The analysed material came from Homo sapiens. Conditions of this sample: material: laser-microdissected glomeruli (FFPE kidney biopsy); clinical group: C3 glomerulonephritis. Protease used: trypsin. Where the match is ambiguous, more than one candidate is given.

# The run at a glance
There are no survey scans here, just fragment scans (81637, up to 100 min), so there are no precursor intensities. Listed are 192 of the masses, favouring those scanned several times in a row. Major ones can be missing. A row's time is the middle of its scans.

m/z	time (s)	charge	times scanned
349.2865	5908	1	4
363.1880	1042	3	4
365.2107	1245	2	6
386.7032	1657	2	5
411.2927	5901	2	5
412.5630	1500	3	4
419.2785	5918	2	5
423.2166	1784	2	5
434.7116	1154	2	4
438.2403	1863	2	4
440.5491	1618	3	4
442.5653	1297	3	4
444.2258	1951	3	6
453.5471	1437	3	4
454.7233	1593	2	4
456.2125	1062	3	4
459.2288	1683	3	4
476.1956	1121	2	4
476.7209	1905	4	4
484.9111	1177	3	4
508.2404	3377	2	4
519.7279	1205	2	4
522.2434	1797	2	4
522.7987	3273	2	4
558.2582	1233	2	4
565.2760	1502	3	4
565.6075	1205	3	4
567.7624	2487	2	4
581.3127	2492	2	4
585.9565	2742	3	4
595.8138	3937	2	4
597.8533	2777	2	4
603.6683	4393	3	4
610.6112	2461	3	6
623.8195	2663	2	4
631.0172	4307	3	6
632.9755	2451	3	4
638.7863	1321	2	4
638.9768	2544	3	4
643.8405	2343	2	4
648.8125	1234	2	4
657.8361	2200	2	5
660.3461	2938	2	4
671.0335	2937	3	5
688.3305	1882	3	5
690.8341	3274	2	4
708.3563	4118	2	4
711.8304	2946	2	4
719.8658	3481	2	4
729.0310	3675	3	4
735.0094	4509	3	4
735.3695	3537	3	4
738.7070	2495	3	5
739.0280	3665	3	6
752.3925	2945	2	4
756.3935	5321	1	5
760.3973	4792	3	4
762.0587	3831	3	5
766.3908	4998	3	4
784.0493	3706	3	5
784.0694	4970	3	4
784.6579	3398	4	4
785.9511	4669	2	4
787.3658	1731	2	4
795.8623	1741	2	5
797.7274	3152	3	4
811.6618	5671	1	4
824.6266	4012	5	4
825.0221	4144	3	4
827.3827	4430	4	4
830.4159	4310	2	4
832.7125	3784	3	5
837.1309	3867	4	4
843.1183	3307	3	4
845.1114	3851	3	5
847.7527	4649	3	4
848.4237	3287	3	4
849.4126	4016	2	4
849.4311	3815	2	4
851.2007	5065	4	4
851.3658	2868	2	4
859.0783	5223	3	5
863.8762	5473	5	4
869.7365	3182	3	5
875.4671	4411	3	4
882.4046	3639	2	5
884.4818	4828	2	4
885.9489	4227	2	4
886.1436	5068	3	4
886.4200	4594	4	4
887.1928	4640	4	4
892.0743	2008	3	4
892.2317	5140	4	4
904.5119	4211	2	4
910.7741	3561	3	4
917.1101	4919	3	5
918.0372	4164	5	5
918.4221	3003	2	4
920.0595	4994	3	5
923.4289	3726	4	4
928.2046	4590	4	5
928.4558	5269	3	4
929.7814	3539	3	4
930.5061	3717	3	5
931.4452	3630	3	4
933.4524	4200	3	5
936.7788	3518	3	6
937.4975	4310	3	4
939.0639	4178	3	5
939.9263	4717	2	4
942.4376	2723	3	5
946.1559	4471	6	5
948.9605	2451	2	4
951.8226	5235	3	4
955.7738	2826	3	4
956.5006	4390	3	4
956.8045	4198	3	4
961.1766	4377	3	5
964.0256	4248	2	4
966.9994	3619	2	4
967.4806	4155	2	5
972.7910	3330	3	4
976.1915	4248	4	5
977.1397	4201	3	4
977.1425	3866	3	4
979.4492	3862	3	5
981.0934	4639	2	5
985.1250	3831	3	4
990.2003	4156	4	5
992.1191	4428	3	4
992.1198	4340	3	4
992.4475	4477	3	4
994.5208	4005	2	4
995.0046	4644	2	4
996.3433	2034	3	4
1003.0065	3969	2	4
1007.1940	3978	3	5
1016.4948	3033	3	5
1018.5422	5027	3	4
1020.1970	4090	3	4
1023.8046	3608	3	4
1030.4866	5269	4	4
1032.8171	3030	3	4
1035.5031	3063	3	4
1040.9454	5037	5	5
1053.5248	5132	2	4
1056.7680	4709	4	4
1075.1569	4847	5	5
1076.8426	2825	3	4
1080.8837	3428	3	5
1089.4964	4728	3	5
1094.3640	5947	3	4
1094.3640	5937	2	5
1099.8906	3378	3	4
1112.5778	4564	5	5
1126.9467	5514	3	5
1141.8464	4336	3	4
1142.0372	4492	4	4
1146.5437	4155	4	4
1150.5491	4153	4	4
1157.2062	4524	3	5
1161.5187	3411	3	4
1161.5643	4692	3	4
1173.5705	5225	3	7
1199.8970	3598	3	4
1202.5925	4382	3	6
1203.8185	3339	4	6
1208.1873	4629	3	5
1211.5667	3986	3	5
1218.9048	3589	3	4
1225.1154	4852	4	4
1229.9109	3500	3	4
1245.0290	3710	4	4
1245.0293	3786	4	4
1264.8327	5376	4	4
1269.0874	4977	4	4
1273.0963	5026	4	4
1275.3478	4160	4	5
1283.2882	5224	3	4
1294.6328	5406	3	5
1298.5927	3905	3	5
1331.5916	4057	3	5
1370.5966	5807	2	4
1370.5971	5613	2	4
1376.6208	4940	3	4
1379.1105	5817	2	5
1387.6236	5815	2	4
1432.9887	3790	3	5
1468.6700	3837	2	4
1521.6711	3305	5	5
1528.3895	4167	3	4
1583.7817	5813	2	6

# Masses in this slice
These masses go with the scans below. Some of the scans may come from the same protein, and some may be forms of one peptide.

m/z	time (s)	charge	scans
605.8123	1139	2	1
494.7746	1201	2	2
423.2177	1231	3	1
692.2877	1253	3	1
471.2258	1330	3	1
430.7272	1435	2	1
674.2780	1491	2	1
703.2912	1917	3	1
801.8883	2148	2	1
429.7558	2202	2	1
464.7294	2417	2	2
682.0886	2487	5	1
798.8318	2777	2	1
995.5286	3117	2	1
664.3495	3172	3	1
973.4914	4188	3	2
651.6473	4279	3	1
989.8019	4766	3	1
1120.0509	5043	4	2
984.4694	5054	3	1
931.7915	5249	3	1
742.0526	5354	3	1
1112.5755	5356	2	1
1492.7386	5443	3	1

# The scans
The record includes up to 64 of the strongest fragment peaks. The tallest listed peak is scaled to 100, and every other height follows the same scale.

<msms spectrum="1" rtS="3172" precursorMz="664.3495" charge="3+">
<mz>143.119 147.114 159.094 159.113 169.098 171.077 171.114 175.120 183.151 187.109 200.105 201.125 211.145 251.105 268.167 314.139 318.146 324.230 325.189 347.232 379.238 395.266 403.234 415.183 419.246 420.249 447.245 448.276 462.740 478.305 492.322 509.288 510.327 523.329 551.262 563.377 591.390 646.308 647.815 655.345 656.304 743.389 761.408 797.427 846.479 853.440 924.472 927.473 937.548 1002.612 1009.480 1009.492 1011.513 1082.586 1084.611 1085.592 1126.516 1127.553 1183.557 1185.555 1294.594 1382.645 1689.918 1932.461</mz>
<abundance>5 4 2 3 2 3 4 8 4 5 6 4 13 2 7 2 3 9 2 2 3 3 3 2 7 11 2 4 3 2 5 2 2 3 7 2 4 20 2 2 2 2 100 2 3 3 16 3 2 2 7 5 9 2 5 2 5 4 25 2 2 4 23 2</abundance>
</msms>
Ion assignments:
147.114,y1
347.232,y3
448.276,y4
761.408,y7
924.472,y8
462.740,y8++
1011.513,y9
1183.557,y11
656.304,y12++
1382.645,y13
853.440,y16++
187.109,b2
743.389,y7-H2O
1294.594,y12-NH3
169.098,b2-H2O
268.167,b3-H2O
478.305,b5-H2O
591.390,b6-H2O
159.113,a2
183.151,int. PL-CO
200.105,int. AQ
201.125,int. TV
211.145,int. PL
251.105,int. SY
314.139,int. PSE
324.230,int. PLI
395.266,int. PLIA
415.183,int. PSET
523.329,int. PLIAQ
Assignment: VSVPLIAQGN[Deamidated]SYPSETTVK
Est. probability: 98%
From: Laminin subunit gamma-1 (LAMC1, P11047)

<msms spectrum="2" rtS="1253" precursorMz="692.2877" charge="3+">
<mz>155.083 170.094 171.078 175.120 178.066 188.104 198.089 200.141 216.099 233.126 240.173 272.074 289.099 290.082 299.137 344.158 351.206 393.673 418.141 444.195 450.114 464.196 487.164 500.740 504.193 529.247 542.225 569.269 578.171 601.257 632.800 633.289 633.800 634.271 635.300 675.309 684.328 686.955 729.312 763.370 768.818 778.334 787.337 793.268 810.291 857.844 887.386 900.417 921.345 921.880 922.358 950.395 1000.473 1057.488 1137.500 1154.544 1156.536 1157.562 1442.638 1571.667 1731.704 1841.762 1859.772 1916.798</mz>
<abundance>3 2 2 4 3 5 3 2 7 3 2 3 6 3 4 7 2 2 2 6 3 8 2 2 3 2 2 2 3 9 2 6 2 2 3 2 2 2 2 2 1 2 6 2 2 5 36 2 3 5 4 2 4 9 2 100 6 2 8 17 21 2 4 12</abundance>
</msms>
Ion assignments:
175.120,y1
464.196,y3
601.257,y4
729.312,y5
393.673,y6++
887.386,y7
444.195,y7++
1000.473,y8
500.740,y8++
1057.488,y9
529.247,y9++
1154.544,y10
1442.638,y12
1571.667,y13
1731.704,y14
1859.772,y15
1916.798,y16
216.099,b2
344.158,b3
504.193,b4
793.268,b6
569.269,y10-NH3++
632.800,y11-H2O++
633.289,y11-NH3++
857.844,y14-NH3++
1841.762,y15-H2O
921.880,y15-NH3++
950.395,y16-NH3++
198.089,b2-H2O
487.164,b4-NH3
188.104,a2
155.083,int. PG
272.074,int. C[Carbamidomethyl]E-H2O
289.099,int. QC[Carbamidomethyl]
290.082,int. C[Carbamidomethyl]E
418.141,int. QC[Carbamidomethyl]E
450.114,int. C[Carbamidomethyl]EC[Carbamidomethyl]
578.171,int. QC[Carbamidomethyl]EC[Carbamidomethyl]
Assignment: [Carbamidomethyl]-TGQC[Carbamidomethyl]EC[Carbamidomethyl]QPGITGQHC[Carbamidomethyl]ER
Est. probability: 85%
From: Laminin subunit gamma-1 (LAMC1, P11047)

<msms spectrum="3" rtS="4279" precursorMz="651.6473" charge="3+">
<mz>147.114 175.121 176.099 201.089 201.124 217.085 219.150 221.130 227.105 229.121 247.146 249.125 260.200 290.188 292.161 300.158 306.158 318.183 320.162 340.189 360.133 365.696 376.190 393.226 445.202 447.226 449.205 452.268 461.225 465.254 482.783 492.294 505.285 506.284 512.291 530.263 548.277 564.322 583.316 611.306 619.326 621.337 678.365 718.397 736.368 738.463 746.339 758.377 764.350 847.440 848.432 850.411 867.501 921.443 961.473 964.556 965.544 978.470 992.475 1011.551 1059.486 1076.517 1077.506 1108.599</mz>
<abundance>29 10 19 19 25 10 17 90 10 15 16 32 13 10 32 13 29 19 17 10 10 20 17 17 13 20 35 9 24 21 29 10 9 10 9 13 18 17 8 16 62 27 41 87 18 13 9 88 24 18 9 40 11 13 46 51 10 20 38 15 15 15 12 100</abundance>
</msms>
Ion assignments:
147.114,y1
260.200,y2
505.285,y4
619.326,y5
718.397,y6
847.440,y7
961.473,y8
1076.517,y9
249.125,b2
320.162,b3
449.205,b4
548.277,b5
764.350,b7
992.475,b9
1059.486,y9-NH3
530.263,b5-H2O
746.339,b7-H2O
221.130,a2
300.158,int. AEV
360.133,int. NNM
447.226,int. FAEV
Assignment: TFAEVTDLDNEVNNMLK
Est. probability: 99%
From: Laminin subunit gamma-1 (LAMC1, P11047)

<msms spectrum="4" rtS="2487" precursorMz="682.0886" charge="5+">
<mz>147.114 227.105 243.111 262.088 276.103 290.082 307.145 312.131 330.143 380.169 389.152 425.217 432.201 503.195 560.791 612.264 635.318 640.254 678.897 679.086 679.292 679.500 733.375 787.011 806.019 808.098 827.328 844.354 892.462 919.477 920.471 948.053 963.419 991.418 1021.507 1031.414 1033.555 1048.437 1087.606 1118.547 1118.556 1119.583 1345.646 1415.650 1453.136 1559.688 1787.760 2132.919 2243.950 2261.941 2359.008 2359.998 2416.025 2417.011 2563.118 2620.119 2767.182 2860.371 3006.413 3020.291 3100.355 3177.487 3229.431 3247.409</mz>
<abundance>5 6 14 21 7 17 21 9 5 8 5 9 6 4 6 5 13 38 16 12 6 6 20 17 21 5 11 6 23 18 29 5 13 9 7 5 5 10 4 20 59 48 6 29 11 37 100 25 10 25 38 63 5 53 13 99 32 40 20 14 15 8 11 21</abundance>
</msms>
Ion assignments:
147.114,y1
307.145,y2
635.318,y5
892.462,y8
1021.507,y9
1118.547,y10
1415.650,y12
1787.760,y15
2132.919,y18
2261.941,y19
2359.008,y20
787.011,y20+++
2416.025,y21
806.019,y21+++
2563.118,y22
2620.119,y23
2767.182,y24
290.082,b2
389.152,b3
503.195,b4
640.254,b5
844.354,b7
991.418,b8
1048.437,b9
2243.950,y19-H2O
3100.355,y27-NH3
827.328,b7-NH3
1031.414,b9-NH3
262.088,a2
963.419,a8
227.105,int. PE
2359.998,y20 isotope
Assignment: C[Carbamidomethyl]EVNHFGFGPEGC[Carbamidomethyl]KPC[Carbamidomethyl]DC[Carbamidomethyl]HPEGSLSLQC[Carbamidomethyl]K
Est. probability: 99%
From: Laminin subunit gamma-1 (LAMC1, P11047)

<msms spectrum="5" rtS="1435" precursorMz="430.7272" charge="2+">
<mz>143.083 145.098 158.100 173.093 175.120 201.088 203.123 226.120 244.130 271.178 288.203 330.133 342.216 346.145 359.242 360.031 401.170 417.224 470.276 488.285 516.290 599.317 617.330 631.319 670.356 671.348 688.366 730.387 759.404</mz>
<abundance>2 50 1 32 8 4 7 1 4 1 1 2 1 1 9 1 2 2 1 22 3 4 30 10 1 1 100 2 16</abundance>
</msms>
Ion assignments:
175.120,y1
288.203,y2
359.242,y3
488.285,y4
617.330,y5
688.366,y6
759.404,y7
173.093,b2
244.130,b3
271.178,y2-NH3
342.216,y3-NH3
470.276,y4-H2O
599.317,y5-H2O
670.356,y6-H2O
226.120,b3-H2O
145.098,a2
143.083,int. AA
201.088,int. AE
330.133,int. AEE
401.170,int. AAEE
Assignment: TAAEEALR
Est. probability: 99%
From: Laminin subunit gamma-1 (LAMC1, P11047)

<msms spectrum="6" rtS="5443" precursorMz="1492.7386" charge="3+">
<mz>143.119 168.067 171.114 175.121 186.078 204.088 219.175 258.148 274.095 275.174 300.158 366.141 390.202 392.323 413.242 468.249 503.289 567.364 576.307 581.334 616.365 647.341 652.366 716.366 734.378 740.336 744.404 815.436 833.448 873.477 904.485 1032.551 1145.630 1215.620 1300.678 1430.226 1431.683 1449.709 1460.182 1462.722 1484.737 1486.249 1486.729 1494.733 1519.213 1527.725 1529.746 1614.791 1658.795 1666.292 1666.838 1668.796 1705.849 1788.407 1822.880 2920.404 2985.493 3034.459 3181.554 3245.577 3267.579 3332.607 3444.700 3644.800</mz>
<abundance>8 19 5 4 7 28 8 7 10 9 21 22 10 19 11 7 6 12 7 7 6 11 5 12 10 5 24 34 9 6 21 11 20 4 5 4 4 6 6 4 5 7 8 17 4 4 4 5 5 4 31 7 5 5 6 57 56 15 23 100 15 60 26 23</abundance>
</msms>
Ion assignments:
275.174,y2
390.202,y3
503.289,y4
616.365,y5
873.477,y7
1300.678,y11
3034.459,y26
1666.292,y29++
3444.700,y30
171.114,b2
300.158,b3
413.242,b4
576.307,b5
647.341,b6
734.378,b7
833.448,b8
904.485,b9
1032.551,b10
1145.630,b11
258.148,y2-NH3
716.366,b7-H2O
815.436,b8-H2O
1215.620,b12-NH3
143.119,a2
1486.729,p-H2O+++
Assignment: AVEIYASVAQLSPLDSETLENEANNIKM[Oxidation]EAENLEQLIDQK
Est. probability: 90%
From: Laminin subunit gamma-1 (LAMC1, P11047)

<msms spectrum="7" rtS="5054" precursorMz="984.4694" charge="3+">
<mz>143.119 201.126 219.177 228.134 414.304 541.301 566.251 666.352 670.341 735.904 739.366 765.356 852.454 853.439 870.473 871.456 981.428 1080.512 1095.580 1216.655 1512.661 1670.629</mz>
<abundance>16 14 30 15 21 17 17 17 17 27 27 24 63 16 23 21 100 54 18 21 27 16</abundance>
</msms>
Ion assignments:
566.251,y4
765.356,y6
981.428,y8
1080.512,y9
541.301,b4
670.341,b5
870.473,b7
739.366,b6-H2O
852.454,b7-H2O
853.439,b7-NH3
143.119,a1
201.126,int. SL
228.134,int. NL
Assignment: [Carbamidomethyl]-LQELESLIANLGTGDEMVTDQAFEDR
Est. probability: 40%
From: Laminin subunit gamma-1 (LAMC1, P11047), if the peptide is right

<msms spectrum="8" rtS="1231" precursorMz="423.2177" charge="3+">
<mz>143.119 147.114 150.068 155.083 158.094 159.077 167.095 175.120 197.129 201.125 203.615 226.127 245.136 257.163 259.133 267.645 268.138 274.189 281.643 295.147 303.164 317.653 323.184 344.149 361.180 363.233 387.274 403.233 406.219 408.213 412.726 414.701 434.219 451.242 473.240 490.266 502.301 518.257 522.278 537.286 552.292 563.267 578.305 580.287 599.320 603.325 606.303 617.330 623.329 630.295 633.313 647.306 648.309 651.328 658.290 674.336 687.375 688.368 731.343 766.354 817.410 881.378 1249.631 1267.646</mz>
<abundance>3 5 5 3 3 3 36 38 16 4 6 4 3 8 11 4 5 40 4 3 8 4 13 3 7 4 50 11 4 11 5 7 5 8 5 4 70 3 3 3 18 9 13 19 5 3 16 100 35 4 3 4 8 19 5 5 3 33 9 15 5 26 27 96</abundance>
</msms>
Ion assignments:
175.120,y1
274.189,y2
387.274,y3
502.301,y4
617.330,y5
688.368,y6
817.410,y7
473.240,y8++
537.286,y9++
323.184,b2
451.242,b3
226.127,b3++
580.287,b4
651.328,b5
766.354,b6
881.378,b7
158.094,y1-NH3
257.163,y2-NH3
599.320,y5-H2O
434.219,b3-NH3
563.267,b4-NH3
281.643,b4-H2O++
633.313,b5-H2O
317.653,b5-NH3++
167.095,a1
552.292,a4
623.329,a5
1267.646,p
344.149,int. DDI
Assignment: [Carbamidomethyl]-HKQEADDIVR
Est. probability: 85%
Other possibilities: H[Carbamidomethyl]KQEADDIVR - 5%
The fragments leave the site open.
From: Laminin subunit gamma-1 (LAMC1, P11047)

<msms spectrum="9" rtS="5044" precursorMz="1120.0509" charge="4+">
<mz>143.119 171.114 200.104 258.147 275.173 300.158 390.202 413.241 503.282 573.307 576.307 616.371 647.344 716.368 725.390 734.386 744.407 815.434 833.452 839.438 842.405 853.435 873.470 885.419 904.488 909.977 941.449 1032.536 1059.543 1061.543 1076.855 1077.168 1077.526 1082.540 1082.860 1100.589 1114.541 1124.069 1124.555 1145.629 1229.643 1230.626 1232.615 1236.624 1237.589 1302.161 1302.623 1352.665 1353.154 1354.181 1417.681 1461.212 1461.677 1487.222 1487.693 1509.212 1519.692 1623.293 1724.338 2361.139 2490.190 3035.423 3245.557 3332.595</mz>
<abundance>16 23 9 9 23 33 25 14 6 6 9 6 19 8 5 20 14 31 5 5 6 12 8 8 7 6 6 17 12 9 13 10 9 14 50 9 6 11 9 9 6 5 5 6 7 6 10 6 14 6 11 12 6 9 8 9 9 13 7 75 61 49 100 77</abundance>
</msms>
Ion assignments:
275.173,y2
390.202,y3
503.282,y4
616.371,y5
873.470,y7
1230.626,y10
853.435,y14++
909.977,y15++
2361.139,y20
2490.190,y21
1352.665,y23++
3035.423,y26
3245.557,y28
1623.293,y28++
3332.595,y29
1077.526,y38++++
171.114,b2
300.158,b3
413.241,b4
576.307,b5
647.344,b6
734.386,b7
833.452,b8
904.488,b9
1032.536,b10
1145.629,b11
258.147,y2-NH3
1509.212,y26-H2O++
716.368,b7-H2O
815.434,b8-H2O
143.119,a2
200.104,int. AQ
Assignment: AVEIYASVAQLSPLDSETLENEANNIKM[Oxidation]EAEN[Deamidated]LEQLIDQK
Est. probability: 30%
Other possibilities: AVEIYASVAQLSPLDSETLENEAN[Deamidated]NIKM[Oxidation]EAENLEQLIDQK - 25%; AVEIYASVAQLSPLDSETLENEANN[Deamidated]IKM[Oxidation]EAENLEQLIDQK - 25%
The fragments leave the site open.
From: Laminin subunit gamma-1 (LAMC1, P11047), if the peptide is right

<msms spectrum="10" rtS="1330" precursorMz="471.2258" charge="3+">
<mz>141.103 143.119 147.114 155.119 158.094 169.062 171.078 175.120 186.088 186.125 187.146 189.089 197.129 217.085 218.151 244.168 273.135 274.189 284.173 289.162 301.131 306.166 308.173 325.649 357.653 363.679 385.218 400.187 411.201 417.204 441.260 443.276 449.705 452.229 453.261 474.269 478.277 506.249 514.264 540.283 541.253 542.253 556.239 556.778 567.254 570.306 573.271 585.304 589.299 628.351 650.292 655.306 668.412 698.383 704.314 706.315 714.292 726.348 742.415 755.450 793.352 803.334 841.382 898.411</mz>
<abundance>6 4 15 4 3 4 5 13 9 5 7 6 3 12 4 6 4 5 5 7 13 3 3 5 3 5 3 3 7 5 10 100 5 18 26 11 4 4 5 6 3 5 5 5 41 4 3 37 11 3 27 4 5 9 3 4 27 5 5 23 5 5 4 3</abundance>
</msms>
Ion assignments:
175.120,y1
289.162,y2
452.229,y3
567.254,y4
714.292,y5
357.653,y5++
898.411,y7
449.705,y7++
514.264,b4
585.304,b5
698.383,b6
158.094,y1-NH3
650.292,y5-CH4SO
325.649,y5-CH4SO++
400.187,int. QEAA
Assignment: K[Carbamidomethyl]QEAAIM[Oxidation]DYNR
Est. probability: 45%
Other possibilities: [Carbamidomethyl]-KQEAAIM[Oxidation]DYNR - 40%
The fragments leave the site open.
From: Laminin subunit gamma-1 (LAMC1, P11047)

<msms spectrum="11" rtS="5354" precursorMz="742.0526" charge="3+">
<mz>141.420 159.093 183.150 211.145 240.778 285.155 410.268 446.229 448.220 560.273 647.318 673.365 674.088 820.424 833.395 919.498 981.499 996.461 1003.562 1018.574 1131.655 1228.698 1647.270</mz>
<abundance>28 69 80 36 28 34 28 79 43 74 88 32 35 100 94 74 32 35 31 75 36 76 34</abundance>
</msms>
Ion assignments:
446.229,y4
560.273,y5
673.365,y6
820.424,y7
919.498,y8
1018.574,y9
1131.655,y10
1228.698,y11
285.155,b2
448.220,b3
647.318,b5
833.395,b6
996.461,b7
183.150,int. PI-CO
211.145,int. PI
159.093,W immonium
Assignment: [Carbamidomethyl]-LNYAQWYPIVVFLNPDSK
Est. probability: 70%
From: Tight junction protein 1 (TJP1, Q07157), if the peptide is right

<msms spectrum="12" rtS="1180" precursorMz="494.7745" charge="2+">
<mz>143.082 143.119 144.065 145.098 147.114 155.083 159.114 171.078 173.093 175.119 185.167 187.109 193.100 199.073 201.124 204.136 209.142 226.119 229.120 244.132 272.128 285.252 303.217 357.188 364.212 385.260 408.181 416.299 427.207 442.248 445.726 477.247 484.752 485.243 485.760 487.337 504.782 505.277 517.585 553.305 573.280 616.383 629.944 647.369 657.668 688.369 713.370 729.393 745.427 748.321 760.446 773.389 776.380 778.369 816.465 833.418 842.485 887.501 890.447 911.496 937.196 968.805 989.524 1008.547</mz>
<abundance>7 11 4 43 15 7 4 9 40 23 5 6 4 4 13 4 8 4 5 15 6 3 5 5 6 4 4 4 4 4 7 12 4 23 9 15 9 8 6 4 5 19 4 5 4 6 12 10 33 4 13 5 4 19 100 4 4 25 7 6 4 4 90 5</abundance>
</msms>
Against scan 5, the neutral mass is about 128.09 Da heavier. Shared peaks include scan 5's b2 and b3. Shifted by that mass: that scan's y1 to 303.217 (y2 here), y2 to 416.299 (y3 here), y3 to 487.337 (y4 here), y4 to 616.383 (y5 here), y5 to 745.427 (y6 here).
Ion assignments:
147.114,y1
303.217,y2
416.299,y3
487.337,y4
616.383,y5
745.427,y6
816.465,y7
887.501,y8
173.093,b2
244.132,b3
364.212,y6-H2O++
155.083,b2-H2O
226.119,b3-H2O
145.098,a2
143.082,int. AA
272.128,int. AAE
Assignment: TAAEEALRK
Est. probability: 99%
From: Laminin subunit gamma-1 (LAMC1, P11047)

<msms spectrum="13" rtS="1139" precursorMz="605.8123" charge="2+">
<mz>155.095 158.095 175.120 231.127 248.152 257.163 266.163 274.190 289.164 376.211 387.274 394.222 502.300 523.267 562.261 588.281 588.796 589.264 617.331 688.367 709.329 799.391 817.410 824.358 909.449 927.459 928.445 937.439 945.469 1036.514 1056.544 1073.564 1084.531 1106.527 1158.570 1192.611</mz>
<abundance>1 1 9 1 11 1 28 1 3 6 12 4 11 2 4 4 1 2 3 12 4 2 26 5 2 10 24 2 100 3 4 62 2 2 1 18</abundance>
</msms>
Relative to scan 8, the neutral mass is about 57.02 Da lighter. Shared peaks include scan 8's y1, y2, y3, y4, y5, y6 and y7. Shifted by that mass: that scan's b2 to 266.163, b3 to 394.222, b4 to 523.267, b6 to 709.329, b7 to 824.358.
Ion assignments:
175.120,y1
274.190,y2
387.274,y3
502.300,y4
617.331,y5
688.367,y6
817.410,y7
945.469,y8
1073.564,y9
266.163,b2
394.222,b3
523.267,b4
709.329,b6
824.358,b7
937.439,b8
1036.514,b9
158.095,y1-NH3
257.163,y2-NH3
927.459,y8-H2O
928.445,y8-NH3
1056.544,y9-NH3
248.152,b2-H2O
376.211,b3-H2O
909.449,a8
Assignment: HKQEADDIVR
Est. probability: 99%
From: Laminin subunit gamma-1 (LAMC1, P11047)

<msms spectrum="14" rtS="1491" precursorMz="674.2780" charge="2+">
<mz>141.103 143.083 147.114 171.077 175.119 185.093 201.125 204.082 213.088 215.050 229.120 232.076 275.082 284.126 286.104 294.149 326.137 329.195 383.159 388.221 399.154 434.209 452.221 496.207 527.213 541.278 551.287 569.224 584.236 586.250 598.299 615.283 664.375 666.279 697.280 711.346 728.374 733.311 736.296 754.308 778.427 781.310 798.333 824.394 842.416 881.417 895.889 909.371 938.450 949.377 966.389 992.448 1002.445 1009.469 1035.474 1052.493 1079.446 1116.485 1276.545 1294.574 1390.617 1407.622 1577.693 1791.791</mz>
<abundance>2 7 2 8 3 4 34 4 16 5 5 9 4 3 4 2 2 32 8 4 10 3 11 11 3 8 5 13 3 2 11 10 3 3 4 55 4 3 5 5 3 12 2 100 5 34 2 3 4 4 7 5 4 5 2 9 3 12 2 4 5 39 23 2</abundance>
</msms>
Ion assignments:
147.114,y1
294.149,y2
452.221,y4
615.283,y5
728.374,y6
842.416,y7
1002.445,y8
1116.485,y9
232.076,b2
388.221,y4-CH4SO
434.209,y4-H2O
551.287,y5-CH4SO
664.375,y6-CH4SO
711.346,y6-NH3
824.394,y7-H2O
938.450,y8-CH4SO
1052.493,y9-CH4SO
204.082,a2
Assignment: AC[Carbamidomethyl]NC[Carbamidomethyl]NLYGTM[Oxidation]K
Est. probability: 99%
From: Laminin subunit gamma-1 (LAMC1, P11047)

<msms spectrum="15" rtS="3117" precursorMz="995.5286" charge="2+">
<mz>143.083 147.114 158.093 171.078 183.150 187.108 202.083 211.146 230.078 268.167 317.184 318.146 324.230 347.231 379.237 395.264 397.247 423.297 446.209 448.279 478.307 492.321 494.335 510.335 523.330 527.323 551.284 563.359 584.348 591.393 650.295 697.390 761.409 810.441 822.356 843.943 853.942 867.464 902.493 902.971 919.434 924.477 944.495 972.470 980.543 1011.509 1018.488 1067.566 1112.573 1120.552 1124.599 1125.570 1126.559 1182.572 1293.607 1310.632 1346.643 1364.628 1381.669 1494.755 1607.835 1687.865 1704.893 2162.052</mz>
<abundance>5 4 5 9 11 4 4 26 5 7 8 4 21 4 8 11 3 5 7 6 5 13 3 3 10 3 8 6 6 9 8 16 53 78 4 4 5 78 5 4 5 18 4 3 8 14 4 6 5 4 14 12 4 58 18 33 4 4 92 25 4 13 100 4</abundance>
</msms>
Relative to scan 1, the neutral mass is about 0.98 Da lighter. The peaks in common include scan 1's b2, y1, y3, y4, y7, y8 and y9. Shifted by that mass: scan 1's y11 to 1182.572, y13 to 1381.669.
Ion assignments:
147.114,y1
347.231,y3
448.279,y4
761.409,y7
924.477,y8
1011.509,y9
1182.572,y11
1310.632,y12
1381.669,y13
1494.755,y14
1607.835,y15
1704.893,y16
902.493,y17++
187.108,b2
1293.607,y12-NH3
1687.865,y16-NH3
843.943,y16-H2O++
268.167,b3-H2O
478.307,b5-H2O
591.393,b6-H2O
183.150,int. PL-CO
202.083,int. NS
211.146,int. PL
324.230,int. PLI
397.247,int. SVPL
423.297,int. VPLI
523.330,int. PLIAQ
Assignment: VSVPLIAQGNSYPSETTVK
Est. probability: 99%
From: Laminin subunit gamma-1 (LAMC1, P11047)

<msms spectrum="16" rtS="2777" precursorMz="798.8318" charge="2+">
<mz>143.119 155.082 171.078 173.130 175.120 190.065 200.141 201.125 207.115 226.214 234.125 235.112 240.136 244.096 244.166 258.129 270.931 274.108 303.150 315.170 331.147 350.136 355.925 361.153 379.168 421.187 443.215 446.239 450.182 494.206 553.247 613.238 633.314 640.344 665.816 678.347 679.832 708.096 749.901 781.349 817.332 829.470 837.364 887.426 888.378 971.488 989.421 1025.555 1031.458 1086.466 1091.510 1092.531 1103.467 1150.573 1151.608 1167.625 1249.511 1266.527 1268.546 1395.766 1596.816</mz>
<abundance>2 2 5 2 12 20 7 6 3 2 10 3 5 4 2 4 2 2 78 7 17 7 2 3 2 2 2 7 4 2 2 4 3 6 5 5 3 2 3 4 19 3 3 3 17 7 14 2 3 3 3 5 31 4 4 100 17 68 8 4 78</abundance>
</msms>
Ion assignments:
175.120,y1
450.182,y3
613.238,y4
817.332,y6
888.378,y7
989.421,y8
1103.467,y9
1266.527,y10
331.147,b2
494.206,b3
837.364,b7
1249.511,y10-NH3
190.065,a1
303.150,a2
Assignment: [Carbamidomethyl]-C[Carbamidomethyl]IYNTAGFYC[Carbamidomethyl]DR
Est. probability: 70%
From: Laminin subunit gamma-1 (LAMC1, P11047), if the peptide is right

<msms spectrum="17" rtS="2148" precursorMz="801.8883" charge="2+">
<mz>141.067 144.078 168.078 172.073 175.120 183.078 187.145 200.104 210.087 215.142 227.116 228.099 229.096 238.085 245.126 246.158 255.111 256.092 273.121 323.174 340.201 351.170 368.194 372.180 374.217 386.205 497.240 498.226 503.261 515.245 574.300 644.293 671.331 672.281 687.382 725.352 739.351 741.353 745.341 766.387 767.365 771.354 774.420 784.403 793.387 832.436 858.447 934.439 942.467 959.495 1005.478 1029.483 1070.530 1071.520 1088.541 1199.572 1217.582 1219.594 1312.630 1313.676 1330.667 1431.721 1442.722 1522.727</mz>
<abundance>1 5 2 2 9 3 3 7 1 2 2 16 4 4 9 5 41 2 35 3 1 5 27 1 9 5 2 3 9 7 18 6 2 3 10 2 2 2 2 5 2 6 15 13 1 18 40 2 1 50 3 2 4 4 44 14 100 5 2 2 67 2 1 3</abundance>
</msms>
Ion assignments:
175.120,y1
246.158,y2
374.217,y3
503.261,y4
574.300,y5
687.382,y6
858.447,y8
959.495,y9
1088.541,y10
1217.582,y11
1330.667,y12
1431.721,y13
172.073,b1
273.121,b2
386.205,b3
515.245,b4
644.293,b5
745.341,b6
1029.483,b9
784.403,y7-NH3
942.467,y9-NH3
1070.530,y10-H2O
1071.520,y10-NH3
1199.572,y11-H2O
255.111,b2-H2O
256.092,b2-NH3
368.194,b3-H2O
497.240,b4-H2O
498.226,b4-NH3
144.078,a1
245.126,a2
793.387,p-NH3++
187.145,int. TI-CO
200.104,int. QA
215.142,int. TI
372.180,int. IEE
Assignment: [Carbamidomethyl]-NTIEETGNLAEQAR
Est. probability: 85%
From: Laminin subunit gamma-1 (LAMC1, P11047)

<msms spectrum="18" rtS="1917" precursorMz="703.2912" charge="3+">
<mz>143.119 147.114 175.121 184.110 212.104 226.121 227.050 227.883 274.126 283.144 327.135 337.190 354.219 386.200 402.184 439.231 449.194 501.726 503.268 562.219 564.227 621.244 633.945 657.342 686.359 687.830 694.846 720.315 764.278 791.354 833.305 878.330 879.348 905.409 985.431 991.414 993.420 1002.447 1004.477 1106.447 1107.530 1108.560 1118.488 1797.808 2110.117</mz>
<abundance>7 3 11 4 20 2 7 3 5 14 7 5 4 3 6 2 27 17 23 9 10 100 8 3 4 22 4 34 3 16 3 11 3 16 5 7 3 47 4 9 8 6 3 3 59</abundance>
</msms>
Ion assignments:
175.121,y1
449.194,y3
564.227,y4
621.244,y5
720.315,y6
791.354,y7
905.409,y8
1002.447,y9
501.726,y9++
274.126,b2
402.184,b3
562.219,b4
764.278,b6
878.330,b7
991.414,b8
1106.447,b9
985.431,y9-NH3
184.110,int. PN-CO
212.104,int. PN
283.144,int. PNA
327.135,int. DPN
439.231,int. PNAVG
Assignment: LC[Carbamidomethyl]QC[Carbamidomethyl]SDNIDPNAVGN[Deamidated]C[Carbamidomethyl]NR
Est. probability: 95%
From: Laminin subunit gamma-1 (LAMC1, P11047)

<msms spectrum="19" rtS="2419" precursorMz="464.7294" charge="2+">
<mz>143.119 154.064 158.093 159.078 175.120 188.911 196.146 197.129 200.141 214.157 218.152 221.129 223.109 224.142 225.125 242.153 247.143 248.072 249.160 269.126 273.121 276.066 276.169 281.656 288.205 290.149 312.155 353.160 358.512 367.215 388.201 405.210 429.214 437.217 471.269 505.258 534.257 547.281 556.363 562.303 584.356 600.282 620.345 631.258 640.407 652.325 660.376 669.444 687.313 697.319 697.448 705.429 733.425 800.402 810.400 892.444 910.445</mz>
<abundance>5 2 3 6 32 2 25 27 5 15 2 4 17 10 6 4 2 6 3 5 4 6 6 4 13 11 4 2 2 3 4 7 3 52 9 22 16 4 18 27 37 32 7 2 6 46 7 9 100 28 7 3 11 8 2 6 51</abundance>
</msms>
Ion assignments:
175.120,y1
290.149,y2
437.217,y3
600.282,y4
687.313,y5
800.402,y6
242.153,b2
158.093,y1-NH3
273.121,y2-NH3
224.142,b2-H2O
225.125,b2-NH3
312.155,b3-NH3
214.157,a2
Assignment: QLSYFDR
Est. probability: 99%
From: Tight junction protein 1 (TJP1, Q07157)

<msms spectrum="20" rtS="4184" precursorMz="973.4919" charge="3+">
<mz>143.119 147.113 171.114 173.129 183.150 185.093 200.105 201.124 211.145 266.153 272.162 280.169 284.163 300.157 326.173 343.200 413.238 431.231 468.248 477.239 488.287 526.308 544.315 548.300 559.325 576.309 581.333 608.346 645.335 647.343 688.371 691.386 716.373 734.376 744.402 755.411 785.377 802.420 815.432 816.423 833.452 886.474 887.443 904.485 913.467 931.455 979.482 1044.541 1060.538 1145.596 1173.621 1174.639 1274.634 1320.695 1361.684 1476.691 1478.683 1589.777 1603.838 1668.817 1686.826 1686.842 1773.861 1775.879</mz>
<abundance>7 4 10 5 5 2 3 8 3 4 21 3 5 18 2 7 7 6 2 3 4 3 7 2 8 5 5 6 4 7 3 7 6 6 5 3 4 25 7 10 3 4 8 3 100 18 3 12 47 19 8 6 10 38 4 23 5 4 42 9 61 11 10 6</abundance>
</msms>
Relative to scan 6, the neutral mass is about 1557.74 Da lighter. Recurring here: that scan's b2, b3, b4, b5, b6, b7, b8 and b9. Shifted by that mass: that scan's y26 to 1476.691 (y13 here).
Ion assignments:
147.113,y1
488.287,y4
559.325,y5
280.169,y5++
688.371,y6
802.420,y7
931.455,y8
1044.541,y9
1145.596,y10
1274.634,y11
1361.684,y12
1476.691,y13
1589.777,y14
1686.826,y15
1773.861,y16
887.443,y16++
171.114,b2
300.157,b3
413.238,b4
576.309,b5
647.343,b6
734.376,b7
833.452,b8
904.485,b9
785.377,y7-NH3
1668.817,y15-H2O
716.373,b7-H2O
815.432,b8-H2O
886.474,b9-H2O
143.119,a2
272.162,a3
173.129,int. LS-CO
183.150,int. PL-CO
185.093,int. SP
200.105,int. AQ
201.124,int. LS
211.145,int. PL
326.173,int. PLD
477.239,int. EIYA
Assignment: AVEIYASVAQLSPLDSETLENEANNIK
Est. probability: 99%
From: Laminin subunit gamma-1 (LAMC1, P11047)

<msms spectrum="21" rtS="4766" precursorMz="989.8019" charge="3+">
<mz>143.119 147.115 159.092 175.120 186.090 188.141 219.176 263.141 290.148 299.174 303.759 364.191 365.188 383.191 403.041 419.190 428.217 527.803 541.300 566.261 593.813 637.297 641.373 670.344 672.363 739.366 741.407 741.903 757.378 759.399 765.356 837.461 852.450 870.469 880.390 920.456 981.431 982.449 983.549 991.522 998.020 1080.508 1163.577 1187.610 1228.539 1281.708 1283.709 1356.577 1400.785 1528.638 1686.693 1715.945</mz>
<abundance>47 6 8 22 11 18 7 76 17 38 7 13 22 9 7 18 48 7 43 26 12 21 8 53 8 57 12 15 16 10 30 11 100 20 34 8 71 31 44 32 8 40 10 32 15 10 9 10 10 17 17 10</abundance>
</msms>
Ion assignments:
175.120,y1
290.148,y2
419.190,y3
566.261,y4
637.297,y5
765.356,y6
880.390,y7
981.431,y8
1080.508,y9
1356.577,y11
1528.638,y13
1686.693,y15
299.174,b2
428.217,b3
541.300,b4
670.344,b5
757.378,b6
870.469,b7
983.549,b8
1281.708,b11
739.366,b6-H2O
852.450,b7-H2O
143.119,a1
186.090,int. AN
Assignment: [Carbamidomethyl]-LQELESLIANLGTGDEM[Oxidation]VTDQAFEDR
Est. probability: 75%
From: Laminin subunit gamma-1 (LAMC1, P11047), if the peptide is right

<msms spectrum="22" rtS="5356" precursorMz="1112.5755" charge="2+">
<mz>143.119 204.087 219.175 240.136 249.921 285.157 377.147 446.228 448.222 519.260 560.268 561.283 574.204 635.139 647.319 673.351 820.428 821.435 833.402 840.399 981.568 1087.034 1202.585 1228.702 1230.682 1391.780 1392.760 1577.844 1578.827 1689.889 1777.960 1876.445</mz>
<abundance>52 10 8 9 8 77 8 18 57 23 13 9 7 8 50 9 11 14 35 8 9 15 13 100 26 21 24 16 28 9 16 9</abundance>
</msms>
Ion assignments:
446.228,y4
560.268,y5
673.351,y6
820.428,y7
1228.702,y11
1391.780,y12
1577.844,y13
285.157,b2
448.222,b3
519.260,b4
647.319,b5
833.402,b6
143.119,a1
Assignment: [Carbamidomethyl]-LNYAQWYPIVVFLNPDSK
Est. probability: 75%
From: Tight junction protein 1 (TJP1, Q07157), if the peptide is right

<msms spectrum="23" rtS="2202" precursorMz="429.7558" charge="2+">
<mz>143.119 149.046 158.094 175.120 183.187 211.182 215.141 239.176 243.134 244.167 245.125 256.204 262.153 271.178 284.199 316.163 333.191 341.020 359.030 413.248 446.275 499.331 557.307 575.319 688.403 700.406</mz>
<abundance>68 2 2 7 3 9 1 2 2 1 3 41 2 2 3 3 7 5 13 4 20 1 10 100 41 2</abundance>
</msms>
Ion assignments:
175.120,y1
262.153,y2
333.191,y3
446.275,y4
575.319,y5
688.403,y6
284.199,b2
158.094,y1-NH3
245.125,y2-NH3
316.163,y3-NH3
557.307,y5-H2O
143.119,a1
256.204,a2
215.141,int. IE-CO
243.134,int. IE
Assignment: [Carbamidomethyl]-LIEIASR
Est. probability: 80%
Other possibilities: [Carbamidomethyl]-LLELASR - 10%
I/L variants: identical fragment masses.
From: Laminin subunit gamma-1 (LAMC1, P11047) (or a close relative)

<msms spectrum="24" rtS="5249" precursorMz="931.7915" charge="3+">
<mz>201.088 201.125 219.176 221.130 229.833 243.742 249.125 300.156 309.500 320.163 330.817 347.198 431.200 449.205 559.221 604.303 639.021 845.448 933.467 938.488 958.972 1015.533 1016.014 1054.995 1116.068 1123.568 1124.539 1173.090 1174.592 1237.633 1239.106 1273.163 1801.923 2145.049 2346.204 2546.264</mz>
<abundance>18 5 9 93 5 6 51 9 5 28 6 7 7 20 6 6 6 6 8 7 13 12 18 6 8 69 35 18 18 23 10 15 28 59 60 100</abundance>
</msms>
Ion assignments:
347.198,y3
604.303,y5
845.448,y7
1801.923,y15
958.972,y16++
1015.533,y17++
2145.049,y18
1123.568,y19++
1173.090,y20++
1237.633,y21++
249.125,b2
320.163,b3
449.205,b4
431.200,b4-H2O
221.130,a2
201.088,int. AE
201.125,int. VT
300.156,int. AEV
Assignment: TFAEVTDLDNEVNNMLK[Methyl]QLQEAEK
Est. probability: 30%
Other possibilities: TFAEVTDLDNE[Methyl]VNNMLKQLQEAEK - 5%
The fragments leave the site open.
From: Laminin subunit gamma-1 (LAMC1, P11047), if the peptide is right

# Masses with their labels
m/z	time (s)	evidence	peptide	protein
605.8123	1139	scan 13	HKQEADDIVR	LAMC1
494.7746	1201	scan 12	TAAEEALRK	LAMC1
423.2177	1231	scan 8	[Carbamidomethyl]-HKQEADDIVR (site uncertain)	LAMC1
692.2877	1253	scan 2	[Carbamidomethyl]-TGQC[Carbamidomethyl]EC[Carbamidomethyl]QPGITGQHC[Carbamidomethyl]ER	LAMC1
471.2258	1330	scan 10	K[Carbamidomethyl]QEAAIM[Oxidation]DYNR (site uncertain)	LAMC1
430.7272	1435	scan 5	TAAEEALR	LAMC1
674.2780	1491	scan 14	AC[Carbamidomethyl]NC[Carbamidomethyl]NLYGTM[Oxidation]K	LAMC1
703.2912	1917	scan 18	LC[Carbamidomethyl]QC[Carbamidomethyl]SDNIDPNAVGN[Deamidated]C[Carbamidomethyl]NR	LAMC1
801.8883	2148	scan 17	[Carbamidomethyl]-NTIEETGNLAEQAR	LAMC1
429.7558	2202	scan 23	[Carbamidomethyl]-LIEIASR (I or L uncertain)	LAMC1 (or a close relative)
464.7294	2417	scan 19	QLSYFDR	TJP1
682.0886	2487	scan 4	C[Carbamidomethyl]EVNHFGFGPEGC[Carbamidomethyl]KPC[Carbamidomethyl]DC[Carbamidomethyl]HPEGSLSLQC[Carbamidomethyl]K	LAMC1
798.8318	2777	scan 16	[Carbamidomethyl]-C[Carbamidomethyl]IYNTAGFYC[Carbamidomethyl]DR (uncertain)	LAMC1, if the peptide is right
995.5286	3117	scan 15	VSVPLIAQGNSYPSETTVK	LAMC1
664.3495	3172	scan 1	VSVPLIAQGN[Deamidated]SYPSETTVK	LAMC1
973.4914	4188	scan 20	AVEIYASVAQLSPLDSETLENEANNIK	LAMC1
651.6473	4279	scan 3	TFAEVTDLDNEVNNMLK	LAMC1
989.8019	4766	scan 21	[Carbamidomethyl]-LQELESLIANLGTGDEM[Oxidation]VTDQAFEDR (uncertain)	LAMC1, if the peptide is right
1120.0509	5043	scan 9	AVEIYASVAQLSPLDSETLENEANNIKM[Oxidation]EAEN[Deamidated]LEQLIDQK (only a guess)	LAMC1, if the peptide is right
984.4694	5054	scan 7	[Carbamidomethyl]-LQELESLIANLGTGDEMVTDQAFEDR (only a guess)	LAMC1, if the peptide is right
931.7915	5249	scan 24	TFAEVTDLDNEVNNMLK[Methyl]QLQEAEK (only a guess)	LAMC1, if the peptide is right
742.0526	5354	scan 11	[Carbamidomethyl]-LNYAQWYPIVVFLNPDSK (uncertain)	TJP1, if the peptide is right
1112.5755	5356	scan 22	[Carbamidomethyl]-LNYAQWYPIVVFLNPDSK (uncertain)	TJP1, if the peptide is right
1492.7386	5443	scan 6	AVEIYASVAQLSPLDSETLENEANNIKM[Oxidation]EAENLEQLIDQK	LAMC1

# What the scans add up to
- Scans 1, 2, 3, 4, 5, 6, 8, 10, 12, 13, 14, 15, 17, 18, 20 and 23: 14 peptides of Laminin subunit gamma-1 (LAMC1, P11047). These scans cover residues 604-622, 827-844, 883-893, 951-996, 1122-1135, 1144-1150, 1190-1199, 1264-1303, 1382-1390, 1450-1466 and 1567-1577 of its 1609 residues. 1 of the peptides could also come from a close relative. Scans 7, 9, 16, 21 and 24 may belong here too.